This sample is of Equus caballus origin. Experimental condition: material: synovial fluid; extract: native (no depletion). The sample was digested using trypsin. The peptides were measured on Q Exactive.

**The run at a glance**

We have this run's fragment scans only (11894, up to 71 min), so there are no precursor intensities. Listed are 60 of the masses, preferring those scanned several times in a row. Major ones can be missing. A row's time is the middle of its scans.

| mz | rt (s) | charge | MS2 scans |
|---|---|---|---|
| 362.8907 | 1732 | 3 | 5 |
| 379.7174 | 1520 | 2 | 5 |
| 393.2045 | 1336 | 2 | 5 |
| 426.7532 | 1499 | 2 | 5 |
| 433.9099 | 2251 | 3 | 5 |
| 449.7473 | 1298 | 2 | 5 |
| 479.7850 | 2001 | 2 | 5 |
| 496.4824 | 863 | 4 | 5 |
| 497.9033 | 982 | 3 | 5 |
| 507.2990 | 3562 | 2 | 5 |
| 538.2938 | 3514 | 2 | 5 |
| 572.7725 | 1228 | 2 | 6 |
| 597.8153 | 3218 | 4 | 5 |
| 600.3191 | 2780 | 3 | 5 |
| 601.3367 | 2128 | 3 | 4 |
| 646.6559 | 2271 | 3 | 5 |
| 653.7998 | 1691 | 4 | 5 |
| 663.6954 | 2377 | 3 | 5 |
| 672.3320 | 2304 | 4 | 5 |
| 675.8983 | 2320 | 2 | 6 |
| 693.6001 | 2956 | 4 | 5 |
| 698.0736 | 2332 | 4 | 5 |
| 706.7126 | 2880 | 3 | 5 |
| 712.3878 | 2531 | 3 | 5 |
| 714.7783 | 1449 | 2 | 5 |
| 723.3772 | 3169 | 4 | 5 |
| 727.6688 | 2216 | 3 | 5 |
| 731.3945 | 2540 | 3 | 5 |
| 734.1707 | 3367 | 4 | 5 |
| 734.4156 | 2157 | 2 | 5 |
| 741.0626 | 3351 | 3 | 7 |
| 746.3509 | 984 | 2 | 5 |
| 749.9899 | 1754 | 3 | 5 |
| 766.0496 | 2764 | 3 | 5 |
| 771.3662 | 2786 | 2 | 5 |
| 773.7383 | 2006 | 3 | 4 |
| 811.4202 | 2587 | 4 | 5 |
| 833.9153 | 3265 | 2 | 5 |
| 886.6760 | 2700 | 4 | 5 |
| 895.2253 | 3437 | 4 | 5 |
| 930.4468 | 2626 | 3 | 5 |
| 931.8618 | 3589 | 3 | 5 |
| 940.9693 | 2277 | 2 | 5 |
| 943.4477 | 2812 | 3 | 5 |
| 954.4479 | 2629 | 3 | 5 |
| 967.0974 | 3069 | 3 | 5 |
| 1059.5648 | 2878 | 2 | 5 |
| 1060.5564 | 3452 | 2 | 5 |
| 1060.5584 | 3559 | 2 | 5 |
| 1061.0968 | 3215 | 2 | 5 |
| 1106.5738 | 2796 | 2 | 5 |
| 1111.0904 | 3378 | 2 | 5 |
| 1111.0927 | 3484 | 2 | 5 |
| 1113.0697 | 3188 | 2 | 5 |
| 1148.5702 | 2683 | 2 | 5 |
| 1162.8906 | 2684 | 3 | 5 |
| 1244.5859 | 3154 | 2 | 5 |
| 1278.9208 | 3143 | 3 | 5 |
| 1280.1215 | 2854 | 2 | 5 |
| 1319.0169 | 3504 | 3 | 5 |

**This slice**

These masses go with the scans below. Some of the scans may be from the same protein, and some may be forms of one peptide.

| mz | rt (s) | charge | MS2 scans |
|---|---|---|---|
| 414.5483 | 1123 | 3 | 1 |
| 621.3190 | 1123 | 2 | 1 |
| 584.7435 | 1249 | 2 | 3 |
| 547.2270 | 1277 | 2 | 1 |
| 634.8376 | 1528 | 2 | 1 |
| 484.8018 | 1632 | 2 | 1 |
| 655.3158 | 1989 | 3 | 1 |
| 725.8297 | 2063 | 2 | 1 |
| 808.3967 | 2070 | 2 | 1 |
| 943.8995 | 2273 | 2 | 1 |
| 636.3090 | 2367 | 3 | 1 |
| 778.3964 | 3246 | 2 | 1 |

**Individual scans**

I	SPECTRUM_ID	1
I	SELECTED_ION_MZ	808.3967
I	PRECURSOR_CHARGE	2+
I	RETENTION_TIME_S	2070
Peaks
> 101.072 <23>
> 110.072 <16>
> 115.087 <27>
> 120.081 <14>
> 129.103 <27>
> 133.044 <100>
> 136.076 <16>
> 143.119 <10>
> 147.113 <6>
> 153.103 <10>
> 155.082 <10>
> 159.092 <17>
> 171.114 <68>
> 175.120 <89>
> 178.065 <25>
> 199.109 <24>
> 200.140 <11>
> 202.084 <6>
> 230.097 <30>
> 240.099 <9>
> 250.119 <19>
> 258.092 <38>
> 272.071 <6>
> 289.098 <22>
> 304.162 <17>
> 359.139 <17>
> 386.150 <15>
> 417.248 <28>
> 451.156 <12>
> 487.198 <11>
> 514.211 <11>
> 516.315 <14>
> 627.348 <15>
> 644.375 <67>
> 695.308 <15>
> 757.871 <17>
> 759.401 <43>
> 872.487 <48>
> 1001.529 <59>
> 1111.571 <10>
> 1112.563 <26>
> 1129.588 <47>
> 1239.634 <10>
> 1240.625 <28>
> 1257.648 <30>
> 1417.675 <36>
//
Likeliest peptide: TPC[Carbamidomethyl]QQELDQVLER - 0.99
From: Insulin-like growth factor-binding protein 2 (IGFBP2, A0A3Q2HNV2)
Fragment ions: [(101.072, "imm(Q)"), (133.044, "imm(C(cam))"), (171.114, "a2"), (175.120, "y1"), (199.109, "b2"), (230.097, "int PC[Carbamidomethyl]-CO"), (258.092, "int PC[Carbamidomethyl]"), (289.098, "int C[Carbamidomethyl]Q"), (304.162, "y2"), (359.139, "b3"), (386.150, "int PC[Carbamidomethyl]Q"), (417.248, "y3"), (487.198, "b4"), (514.211, "int PC[Carbamidomethyl]QQ"), (516.315, "y4"), (627.348, "y5-NH3"), (644.375, "y5"), (757.871, "y12++"), (759.401, "y6"), (872.487, "y7"), (1001.529, "y8"), (1111.571, "y9-H2O"), (1112.563, "y9-NH3"), (1129.588, "y9"), (1239.634, "y10-H2O"), (1240.625, "y10-NH3"), (1257.648, "y10"), (1417.675, "y11")]

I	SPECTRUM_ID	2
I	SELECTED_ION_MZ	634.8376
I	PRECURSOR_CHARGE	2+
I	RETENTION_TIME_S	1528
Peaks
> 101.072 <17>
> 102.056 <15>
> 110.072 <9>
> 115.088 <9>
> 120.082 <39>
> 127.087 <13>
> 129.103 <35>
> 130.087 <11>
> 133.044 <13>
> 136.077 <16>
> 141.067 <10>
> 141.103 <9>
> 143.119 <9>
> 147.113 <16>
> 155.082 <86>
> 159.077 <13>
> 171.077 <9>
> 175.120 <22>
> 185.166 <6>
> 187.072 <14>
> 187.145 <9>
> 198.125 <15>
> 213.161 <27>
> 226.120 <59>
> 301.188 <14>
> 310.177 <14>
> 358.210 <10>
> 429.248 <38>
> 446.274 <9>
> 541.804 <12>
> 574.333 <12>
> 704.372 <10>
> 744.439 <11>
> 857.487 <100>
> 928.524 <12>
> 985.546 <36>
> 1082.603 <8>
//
Likeliest peptide: GEPGAP[Oxidation]GIQTGIR - 0.90
From: Complement C1q subcomponent subunit A (C1QA, A0A9L0RPF6)
Fragment ions: [(101.072, "imm(Q)"), (102.056, "imm(E)"), (159.077, "a2"), (175.120, "y1"), (187.072, "b2"), (226.120, "int PGA"), (429.248, "y8++"), (446.274, "y4"), (541.804, "y11++"), (574.333, "y5"), (744.439, "y7"), (857.487, "y8"), (928.524, "y9"), (985.546, "y10"), (1082.603, "y11")]

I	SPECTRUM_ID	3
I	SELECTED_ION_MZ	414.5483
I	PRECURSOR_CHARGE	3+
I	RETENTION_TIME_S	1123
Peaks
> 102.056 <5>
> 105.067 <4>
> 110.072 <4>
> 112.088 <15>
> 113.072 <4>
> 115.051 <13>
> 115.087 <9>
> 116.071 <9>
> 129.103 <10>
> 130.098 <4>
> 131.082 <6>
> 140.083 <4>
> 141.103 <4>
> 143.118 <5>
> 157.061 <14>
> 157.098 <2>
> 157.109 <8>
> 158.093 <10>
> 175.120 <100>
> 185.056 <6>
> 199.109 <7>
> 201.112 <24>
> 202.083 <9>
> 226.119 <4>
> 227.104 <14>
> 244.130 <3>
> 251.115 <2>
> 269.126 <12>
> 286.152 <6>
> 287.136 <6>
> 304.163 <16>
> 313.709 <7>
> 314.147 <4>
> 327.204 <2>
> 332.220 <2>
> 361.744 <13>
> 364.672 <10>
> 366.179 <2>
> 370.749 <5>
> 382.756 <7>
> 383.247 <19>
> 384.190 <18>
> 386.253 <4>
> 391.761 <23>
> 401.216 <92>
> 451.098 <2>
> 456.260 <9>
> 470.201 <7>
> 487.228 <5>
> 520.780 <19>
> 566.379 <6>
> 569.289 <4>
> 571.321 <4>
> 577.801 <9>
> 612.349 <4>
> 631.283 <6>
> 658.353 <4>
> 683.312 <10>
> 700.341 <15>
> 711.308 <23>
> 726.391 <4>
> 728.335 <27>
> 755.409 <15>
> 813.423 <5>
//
Likeliest peptide: SNERPSGIPER - 0.99
From: Immmunoglobulin lambda light chain variable region (IGL, A0A0A1E993)
Fragment ions: [(102.056, "imm(E)"), (112.088, "imm(R-NH3)"), (157.109, "y1-H2O"), (158.093, "y1-NH3"), (175.120, "y1"), (185.056, "b2-NH3"), (199.109, "int PE-CO"), (201.112, "y3++"), (202.083, "b2"), (227.104, "int PE"), (286.152, "y2-H2O"), (287.136, "y2-NH3"), (304.163, "y2"), (364.672, "b7++"), (384.190, "y3-NH3"), (401.216, "y3"), (456.260, "y8++"), (470.201, "b4-NH3"), (487.228, "b4"), (520.780, "y9++"), (569.289, "y10-NH3++"), (571.321, "y5"), (577.801, "y10++"), (658.353, "y6"), (700.341, "a7"), (711.308, "b7-NH3"), (728.335, "b7"), (755.409, "y7")]

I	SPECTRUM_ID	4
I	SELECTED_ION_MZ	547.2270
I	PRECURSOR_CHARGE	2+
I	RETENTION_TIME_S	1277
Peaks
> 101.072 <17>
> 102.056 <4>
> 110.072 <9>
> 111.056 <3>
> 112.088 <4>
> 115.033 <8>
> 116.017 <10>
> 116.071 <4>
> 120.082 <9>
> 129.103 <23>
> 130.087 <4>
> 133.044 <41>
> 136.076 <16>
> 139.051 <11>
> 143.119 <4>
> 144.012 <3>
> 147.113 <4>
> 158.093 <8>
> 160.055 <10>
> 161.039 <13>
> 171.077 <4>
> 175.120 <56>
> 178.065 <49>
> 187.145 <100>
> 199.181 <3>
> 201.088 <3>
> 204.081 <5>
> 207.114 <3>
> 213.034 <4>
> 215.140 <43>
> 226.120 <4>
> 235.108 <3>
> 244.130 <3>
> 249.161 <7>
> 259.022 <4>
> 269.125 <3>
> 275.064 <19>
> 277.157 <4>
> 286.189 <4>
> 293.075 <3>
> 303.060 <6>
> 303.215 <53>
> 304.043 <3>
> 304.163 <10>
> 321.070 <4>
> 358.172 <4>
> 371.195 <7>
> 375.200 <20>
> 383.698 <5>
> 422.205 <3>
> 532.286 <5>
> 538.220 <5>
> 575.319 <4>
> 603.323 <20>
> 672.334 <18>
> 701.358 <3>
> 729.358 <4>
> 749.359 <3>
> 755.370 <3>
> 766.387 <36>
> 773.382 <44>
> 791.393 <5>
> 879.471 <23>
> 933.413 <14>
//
Likeliest peptide: C[Carbamidomethyl]C[Carbamidomethyl]TD[Dehydrated]SLAER - 0.85; else something else - 0.15
From: Albumin (ALB, P35747)
Fragment ions: [(102.056, "imm(E)"), (112.088, "imm(R-NH3)"), (133.044, "a1"), (158.093, "y1-NH3"), (175.120, "y1"), (293.075, "a2"), (303.060, "b2-H2O"), (304.163, "y2"), (321.070, "b2"), (358.172, "y3-NH3"), (375.200, "y3"), (538.220, "p-H2O++"), (575.319, "y5"), (672.334, "y6"), (755.370, "y7-H2O"), (773.382, "y7"), (933.413, "y8")]

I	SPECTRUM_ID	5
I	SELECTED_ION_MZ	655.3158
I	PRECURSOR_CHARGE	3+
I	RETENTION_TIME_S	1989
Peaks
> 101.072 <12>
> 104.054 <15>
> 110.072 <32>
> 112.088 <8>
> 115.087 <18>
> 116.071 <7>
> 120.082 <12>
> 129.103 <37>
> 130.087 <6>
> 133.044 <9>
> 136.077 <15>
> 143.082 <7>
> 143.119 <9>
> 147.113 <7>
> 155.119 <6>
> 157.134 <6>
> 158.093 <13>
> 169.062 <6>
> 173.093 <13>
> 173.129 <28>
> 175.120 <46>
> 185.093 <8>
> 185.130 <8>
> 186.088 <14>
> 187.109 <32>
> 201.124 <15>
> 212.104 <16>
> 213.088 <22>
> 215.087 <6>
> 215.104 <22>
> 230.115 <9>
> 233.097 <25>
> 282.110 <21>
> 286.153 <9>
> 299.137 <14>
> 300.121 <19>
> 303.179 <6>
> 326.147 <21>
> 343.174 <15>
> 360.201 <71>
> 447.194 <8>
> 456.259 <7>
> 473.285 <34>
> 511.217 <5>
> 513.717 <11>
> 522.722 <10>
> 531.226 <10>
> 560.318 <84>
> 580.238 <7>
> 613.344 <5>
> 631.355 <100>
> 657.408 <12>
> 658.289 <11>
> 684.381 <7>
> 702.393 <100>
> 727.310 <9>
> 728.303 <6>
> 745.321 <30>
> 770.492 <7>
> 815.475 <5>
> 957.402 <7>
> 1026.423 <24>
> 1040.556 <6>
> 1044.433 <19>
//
Likeliest peptide: GDVMMTQSPDSLAASLGQR - 0.90
From: Ig-like domain-containing protein (A0A9L0T8T8)
Fragment ions: [(101.072, "imm(Q)"), (104.054, "imm(M)"), (112.088, "imm(R-NH3)"), (115.087, "int AA-CO"), (143.082, "int AA"), (157.134, "int LA-CO"), (158.093, "y1-NH3"), (173.129, "int SL-CO"), (175.120, "y1"), (185.093, "int SP"), (185.130, "int LA"), (186.088, "int GQ"), (187.109, "int DV-CO"), (201.124, "int SL"), (212.104, "int TQ-H2O"), (213.088, "int PD"), (215.087, "int MT-H2O"), (215.104, "int DV"), (230.115, "int TQ"), (233.097, "int MT"), (282.110, "int SPD-H2O"), (286.153, "y2-NH3"), (300.121, "int SPD"), (303.179, "y2"), (343.174, "y3-NH3"), (360.201, "y3"), (456.259, "y4-NH3"), (473.285, "y4"), (560.318, "y5"), (613.344, "y6-H2O"), (631.355, "y6"), (684.381, "y7-H2O"), (702.393, "y7"), (815.475, "y8")]

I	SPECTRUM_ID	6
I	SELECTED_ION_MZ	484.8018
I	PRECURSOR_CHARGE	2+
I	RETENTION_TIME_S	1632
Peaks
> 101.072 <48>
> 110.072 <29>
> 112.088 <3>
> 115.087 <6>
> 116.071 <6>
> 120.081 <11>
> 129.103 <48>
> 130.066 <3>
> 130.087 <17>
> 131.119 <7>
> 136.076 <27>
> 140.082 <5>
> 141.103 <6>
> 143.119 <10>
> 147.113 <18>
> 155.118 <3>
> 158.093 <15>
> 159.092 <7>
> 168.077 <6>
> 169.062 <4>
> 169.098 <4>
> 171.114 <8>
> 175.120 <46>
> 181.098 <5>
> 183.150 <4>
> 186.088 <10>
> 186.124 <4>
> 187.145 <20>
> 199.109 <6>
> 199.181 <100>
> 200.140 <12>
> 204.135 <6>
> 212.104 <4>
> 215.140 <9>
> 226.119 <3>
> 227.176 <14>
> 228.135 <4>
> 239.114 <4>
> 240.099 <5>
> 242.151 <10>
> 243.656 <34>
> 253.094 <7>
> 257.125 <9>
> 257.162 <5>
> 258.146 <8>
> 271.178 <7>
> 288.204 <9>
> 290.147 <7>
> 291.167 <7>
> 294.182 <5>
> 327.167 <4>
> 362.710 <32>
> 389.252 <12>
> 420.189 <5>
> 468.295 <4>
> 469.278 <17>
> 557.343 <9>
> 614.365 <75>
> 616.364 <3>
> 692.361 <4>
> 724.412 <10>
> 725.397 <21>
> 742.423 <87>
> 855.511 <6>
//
Likeliest peptide: LIQGAPTIR - 0.99
From: Insulin-like growth factor-binding protein 2 (IGFBP2, A0A3Q2HNV2)
Fragment ions: [(101.072, "imm(Q)"), (112.088, "imm(R-NH3)"), (141.103, "int AP-CO"), (158.093, "y1-NH3"), (169.098, "int AP"), (171.114, "int PT-CO"), (175.120, "y1"), (181.098, "int PT-H2O"), (186.088, "int QG"), (187.145, "int TI-CO"), (199.109, "int PT"), (199.181, "a2"), (215.140, "int TI"), (226.119, "int GAP"), (227.176, "b2"), (242.151, "int IQ"), (243.656, "y4++"), (257.125, "int QGA"), (271.178, "y2-NH3"), (288.204, "y2"), (327.167, "int GAPT"), (362.710, "y7-H2O++"), (389.252, "y3"), (468.295, "y4-H2O"), (469.278, "y4-NH3"), (557.343, "y5"), (614.365, "y6"), (724.412, "y7-H2O"), (725.397, "y7-NH3"), (742.423, "y7"), (855.511, "y8")]

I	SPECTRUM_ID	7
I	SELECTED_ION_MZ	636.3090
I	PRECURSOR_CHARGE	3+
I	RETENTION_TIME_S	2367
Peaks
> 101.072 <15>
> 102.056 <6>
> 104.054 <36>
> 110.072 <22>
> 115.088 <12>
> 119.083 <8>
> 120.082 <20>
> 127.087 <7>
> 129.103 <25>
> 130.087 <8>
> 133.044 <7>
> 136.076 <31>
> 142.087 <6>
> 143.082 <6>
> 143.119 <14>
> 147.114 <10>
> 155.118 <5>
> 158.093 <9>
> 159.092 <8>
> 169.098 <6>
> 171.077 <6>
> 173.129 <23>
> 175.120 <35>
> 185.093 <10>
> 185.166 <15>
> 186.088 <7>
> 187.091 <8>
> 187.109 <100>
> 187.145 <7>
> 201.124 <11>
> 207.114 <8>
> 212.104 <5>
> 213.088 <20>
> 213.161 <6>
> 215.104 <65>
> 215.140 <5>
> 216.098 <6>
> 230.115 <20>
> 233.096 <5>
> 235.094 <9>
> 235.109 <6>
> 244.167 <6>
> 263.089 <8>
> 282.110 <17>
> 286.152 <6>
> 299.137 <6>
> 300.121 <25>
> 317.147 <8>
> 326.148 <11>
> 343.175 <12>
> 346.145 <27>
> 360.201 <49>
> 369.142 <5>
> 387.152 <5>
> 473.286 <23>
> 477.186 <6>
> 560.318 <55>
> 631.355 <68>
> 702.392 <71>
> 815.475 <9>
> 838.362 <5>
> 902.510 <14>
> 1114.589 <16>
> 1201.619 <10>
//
Relative to scan 5, the neutral mass is about 57.02 Da lighter. The peaks in common include that scan's y1, y3, y4, y5, y6, y7 and y8.
Likeliest peptide: DVMMTQSPDSLAASLGQR - 0.99
From: Ig-like domain-containing protein (A0A9L0T8T8)
Fragment ions: [(101.072, "imm(Q)"), (104.054, "imm(M)"), (115.088, "int AA-CO"), (143.082, "int AA"), (158.093, "y1-NH3"), (173.129, "int SL-CO"), (175.120, "y1"), (185.093, "int SP"), (186.088, "int GQ"), (187.109, "a2"), (201.124, "int SL"), (212.104, "int TQ-H2O"), (213.088, "int PD"), (215.104, "b2"), (216.098, "int QS"), (230.115, "int TQ"), (233.096, "int MT"), (235.094, "int MM-CO"), (263.089, "int MM"), (282.110, "int SPD-H2O"), (286.152, "y2-NH3"), (299.137, "int TQS-H2O"), (300.121, "int SPD"), (317.147, "int TQS"), (343.175, "y3-NH3"), (346.145, "b3"), (360.201, "y3"), (387.152, "int SPDS"), (473.286, "y4"), (477.186, "b4"), (560.318, "y5"), (631.355, "y6"), (702.392, "y7"), (815.475, "y8"), (902.510, "y9"), (1114.589, "y11"), (1201.619, "y12")]

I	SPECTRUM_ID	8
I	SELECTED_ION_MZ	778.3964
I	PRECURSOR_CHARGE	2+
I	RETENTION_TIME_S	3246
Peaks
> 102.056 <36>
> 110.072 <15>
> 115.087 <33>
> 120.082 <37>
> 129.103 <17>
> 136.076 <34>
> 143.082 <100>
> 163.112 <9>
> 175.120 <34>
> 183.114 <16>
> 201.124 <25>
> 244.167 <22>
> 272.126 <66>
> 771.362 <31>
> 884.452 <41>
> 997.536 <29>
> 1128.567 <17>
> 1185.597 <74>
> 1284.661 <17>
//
Likeliest peptide: AAEVGMLLNFMGFR - 0.99
From: Angiotensinogen (AGT, F6W4R2)
Fragment ions: [(102.056, "imm(E)"), (115.087, "a2"), (120.082, "imm(F)"), (143.082, "b2"), (175.120, "y1"), (272.126, "b3"), (771.362, "y6"), (884.452, "y7"), (997.536, "y8"), (1128.567, "y9"), (1185.597, "y10"), (1284.661, "y11")]

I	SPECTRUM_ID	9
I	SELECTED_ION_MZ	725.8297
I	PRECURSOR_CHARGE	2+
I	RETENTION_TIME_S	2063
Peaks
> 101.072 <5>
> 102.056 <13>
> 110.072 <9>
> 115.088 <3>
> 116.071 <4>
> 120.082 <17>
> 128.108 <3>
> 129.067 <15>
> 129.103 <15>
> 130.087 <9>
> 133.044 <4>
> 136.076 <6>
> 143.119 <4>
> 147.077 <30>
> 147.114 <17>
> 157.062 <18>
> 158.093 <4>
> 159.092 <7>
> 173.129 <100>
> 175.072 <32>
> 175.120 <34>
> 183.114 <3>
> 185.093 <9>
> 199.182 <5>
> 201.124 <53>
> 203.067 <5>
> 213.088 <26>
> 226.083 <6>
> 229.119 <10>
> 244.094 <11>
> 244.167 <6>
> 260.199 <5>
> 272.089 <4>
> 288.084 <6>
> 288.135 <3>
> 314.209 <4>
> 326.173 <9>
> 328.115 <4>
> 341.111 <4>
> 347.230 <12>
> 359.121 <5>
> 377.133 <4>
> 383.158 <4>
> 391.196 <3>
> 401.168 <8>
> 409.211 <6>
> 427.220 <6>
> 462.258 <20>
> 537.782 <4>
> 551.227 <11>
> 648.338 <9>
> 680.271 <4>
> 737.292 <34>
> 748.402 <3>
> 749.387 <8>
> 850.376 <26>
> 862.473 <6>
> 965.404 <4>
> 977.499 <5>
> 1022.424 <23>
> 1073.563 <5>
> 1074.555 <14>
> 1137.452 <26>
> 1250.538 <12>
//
Likeliest peptide: SLLN[Deamidated]GDIGEC[Carbamidomethyl]TDR - 0.99
From: Thiol proteinase inhibitor (KNG1, A0A5F5PUE2)
Fragment ions: [(102.056, "imm(E)"), (133.044, "imm(C(cam))"), (158.093, "y1-NH3"), (173.129, "a2"), (175.120, "y1"), (183.114, "b2-H2O"), (201.124, "b2"), (229.119, "int LN[Deamidated]"), (288.084, "int N[Deamidated]GD"), (314.209, "b3"), (391.196, "y3"), (401.168, "int LN[Deamidated]GD"), (551.227, "y4"), (680.271, "y5"), (737.292, "y6"), (850.376, "y7"), (965.404, "y8"), (1022.424, "y9"), (1137.452, "y10"), (1250.538, "y11")]

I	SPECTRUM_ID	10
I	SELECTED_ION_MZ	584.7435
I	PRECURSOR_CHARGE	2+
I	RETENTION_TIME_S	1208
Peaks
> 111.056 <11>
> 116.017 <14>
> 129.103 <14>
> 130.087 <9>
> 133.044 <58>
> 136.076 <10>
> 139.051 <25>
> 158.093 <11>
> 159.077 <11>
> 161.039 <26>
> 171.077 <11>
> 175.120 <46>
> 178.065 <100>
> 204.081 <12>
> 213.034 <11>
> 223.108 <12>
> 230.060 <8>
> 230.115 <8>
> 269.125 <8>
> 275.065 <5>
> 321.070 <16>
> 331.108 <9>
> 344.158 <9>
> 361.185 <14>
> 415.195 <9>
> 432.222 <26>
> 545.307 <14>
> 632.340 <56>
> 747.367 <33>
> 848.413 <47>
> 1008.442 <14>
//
Compared with scan 4, the neutral mass is about 75.03 Da heavier. The peaks in common include scan 4's b2 and y1. Shifted by that mass: scan 4's y6 to 747.367, y7 to 848.413, y8 to 1008.442.
Likeliest peptide: C[Carbamidomethyl]C[Carbamidomethyl]TDSLAE[Carbamidomethyl]R - 0.90
From: Albumin (ALB, P35747)
Fragment ions: [(133.044, "a1"), (158.093, "y1-NH3"), (175.120, "y1"), (321.070, "b2"), (344.158, "y2-NH3"), (361.185, "y2"), (415.195, "y3-NH3"), (432.222, "y3"), (545.307, "y4"), (632.340, "y5"), (747.367, "y6"), (848.413, "y7"), (1008.442, "y8")]

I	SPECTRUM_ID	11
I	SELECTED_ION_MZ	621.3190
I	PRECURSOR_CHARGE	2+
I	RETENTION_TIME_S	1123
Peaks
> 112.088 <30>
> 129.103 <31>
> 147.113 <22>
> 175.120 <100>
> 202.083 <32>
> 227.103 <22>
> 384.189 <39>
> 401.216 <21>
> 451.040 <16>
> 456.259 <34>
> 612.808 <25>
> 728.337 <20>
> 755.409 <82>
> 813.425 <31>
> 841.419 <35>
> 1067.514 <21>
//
Same neutral mass as scan 3, at another charge and at about the same time. Recurring here: scan 3's b2, b7, y1, y3, y7 and y8++.
Likeliest peptide: SNERPSGIPER - 0.99
From: Immmunoglobulin lambda light chain variable region (IGL, A0A0A1E993)
Fragment ions: [(112.088, "imm(R-NH3)"), (175.120, "y1"), (202.083, "b2"), (227.103, "int PE"), (384.189, "y3-NH3"), (401.216, "y3"), (456.259, "y8++"), (612.808, "p-NH3++"), (728.337, "b7"), (755.409, "y7"), (813.425, "a8"), (841.419, "b8"), (1067.514, "b10")]

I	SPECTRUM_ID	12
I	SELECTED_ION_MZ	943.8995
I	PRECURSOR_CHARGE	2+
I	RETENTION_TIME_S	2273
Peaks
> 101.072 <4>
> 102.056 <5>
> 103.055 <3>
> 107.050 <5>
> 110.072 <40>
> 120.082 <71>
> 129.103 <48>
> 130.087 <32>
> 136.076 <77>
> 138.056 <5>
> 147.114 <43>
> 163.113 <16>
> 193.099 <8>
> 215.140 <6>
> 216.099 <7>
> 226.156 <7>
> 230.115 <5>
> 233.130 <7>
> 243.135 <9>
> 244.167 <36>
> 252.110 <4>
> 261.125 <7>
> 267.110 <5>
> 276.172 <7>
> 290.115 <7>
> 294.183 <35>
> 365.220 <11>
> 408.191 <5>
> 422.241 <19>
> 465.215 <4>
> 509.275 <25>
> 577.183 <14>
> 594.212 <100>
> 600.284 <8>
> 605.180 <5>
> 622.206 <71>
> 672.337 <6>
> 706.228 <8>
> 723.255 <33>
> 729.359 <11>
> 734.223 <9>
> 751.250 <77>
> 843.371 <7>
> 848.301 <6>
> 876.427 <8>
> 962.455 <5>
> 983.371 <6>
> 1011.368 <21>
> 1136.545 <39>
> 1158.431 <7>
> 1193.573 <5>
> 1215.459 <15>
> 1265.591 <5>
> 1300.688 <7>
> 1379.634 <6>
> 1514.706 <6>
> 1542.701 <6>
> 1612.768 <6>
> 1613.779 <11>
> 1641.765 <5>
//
Likeliest peptide: C[Carbamidomethyl]AC[Carbamidomethyl]SSQGPYFGYSGAFK - 0.75; else something else - 0.25
Fragment ions: [(101.072, "imm(Q)"), (120.082, "imm(F)"), (129.103, "y1-H2O"), (130.087, "y1-NH3"), (136.076, "imm(Y)"), (147.114, "y1"), (216.099, "int SQ"), (233.130, "int PY-CO"), (261.125, "int PY"), (276.172, "y2-H2O"), (294.183, "y2"), (365.220, "y3"), (408.191, "int PYF"), (422.241, "y4"), (465.215, "int GPYF"), (509.275, "y5"), (672.337, "y6"), (723.255, "a7"), (729.359, "y7"), (734.223, "b7-NH3"), (751.250, "b7"), (848.301, "b8"), (876.427, "y8"), (983.371, "a9"), (1011.368, "b9"), (1136.545, "y10"), (1158.431, "b10"), (1193.573, "y11"), (1215.459, "b11")]

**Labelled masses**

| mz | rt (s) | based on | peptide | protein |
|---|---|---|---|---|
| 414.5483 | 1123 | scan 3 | SNERPSGIPER | IGL |
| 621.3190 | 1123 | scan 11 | SNERPSGIPER | IGL |
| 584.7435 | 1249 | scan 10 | C[Carbamidomethyl]C[Carbamidomethyl]TDSLAE[Carbamidomethyl]R | ALB |
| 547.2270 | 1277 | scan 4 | C[Carbamidomethyl]C[Carbamidomethyl]TD[Dehydrated]SLAER | ALB |
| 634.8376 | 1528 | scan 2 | GEPGAP[Oxidation]GIQTGIR | C1QA |
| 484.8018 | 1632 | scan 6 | LIQGAPTIR | IGFBP2 |
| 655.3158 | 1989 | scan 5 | GDVMMTQSPDSLAASLGQR | Ig-like domain-containing protein (A0A9L0T8T8) |
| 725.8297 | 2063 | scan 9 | SLLN[Deamidated]GDIGEC[Carbamidomethyl]TDR | KNG1 |
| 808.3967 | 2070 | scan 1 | TPC[Carbamidomethyl]QQELDQVLER | IGFBP2 |
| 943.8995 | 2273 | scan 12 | C[Carbamidomethyl]AC[Carbamidomethyl]SSQGPYFGYSGAFK (uncertain) | - |
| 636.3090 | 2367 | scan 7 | DVMMTQSPDSLAASLGQR | Ig-like domain-containing protein (A0A9L0T8T8) |
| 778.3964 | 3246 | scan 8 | AAEVGMLLNFMGFR | AGT |

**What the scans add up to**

- Scans 1 and 6: 2 peptides of Insulin-like growth factor-binding protein 2 (IGFBP2, A0A3Q2HNV2). These scans cover residues 226-238 and 294-302 of its 326 residues.
- Scans 5 and 7: 2 peptides of Ig-like domain-containing protein (A0A9L0T8T8). These scans cover residues 20-38 of its 168 residues.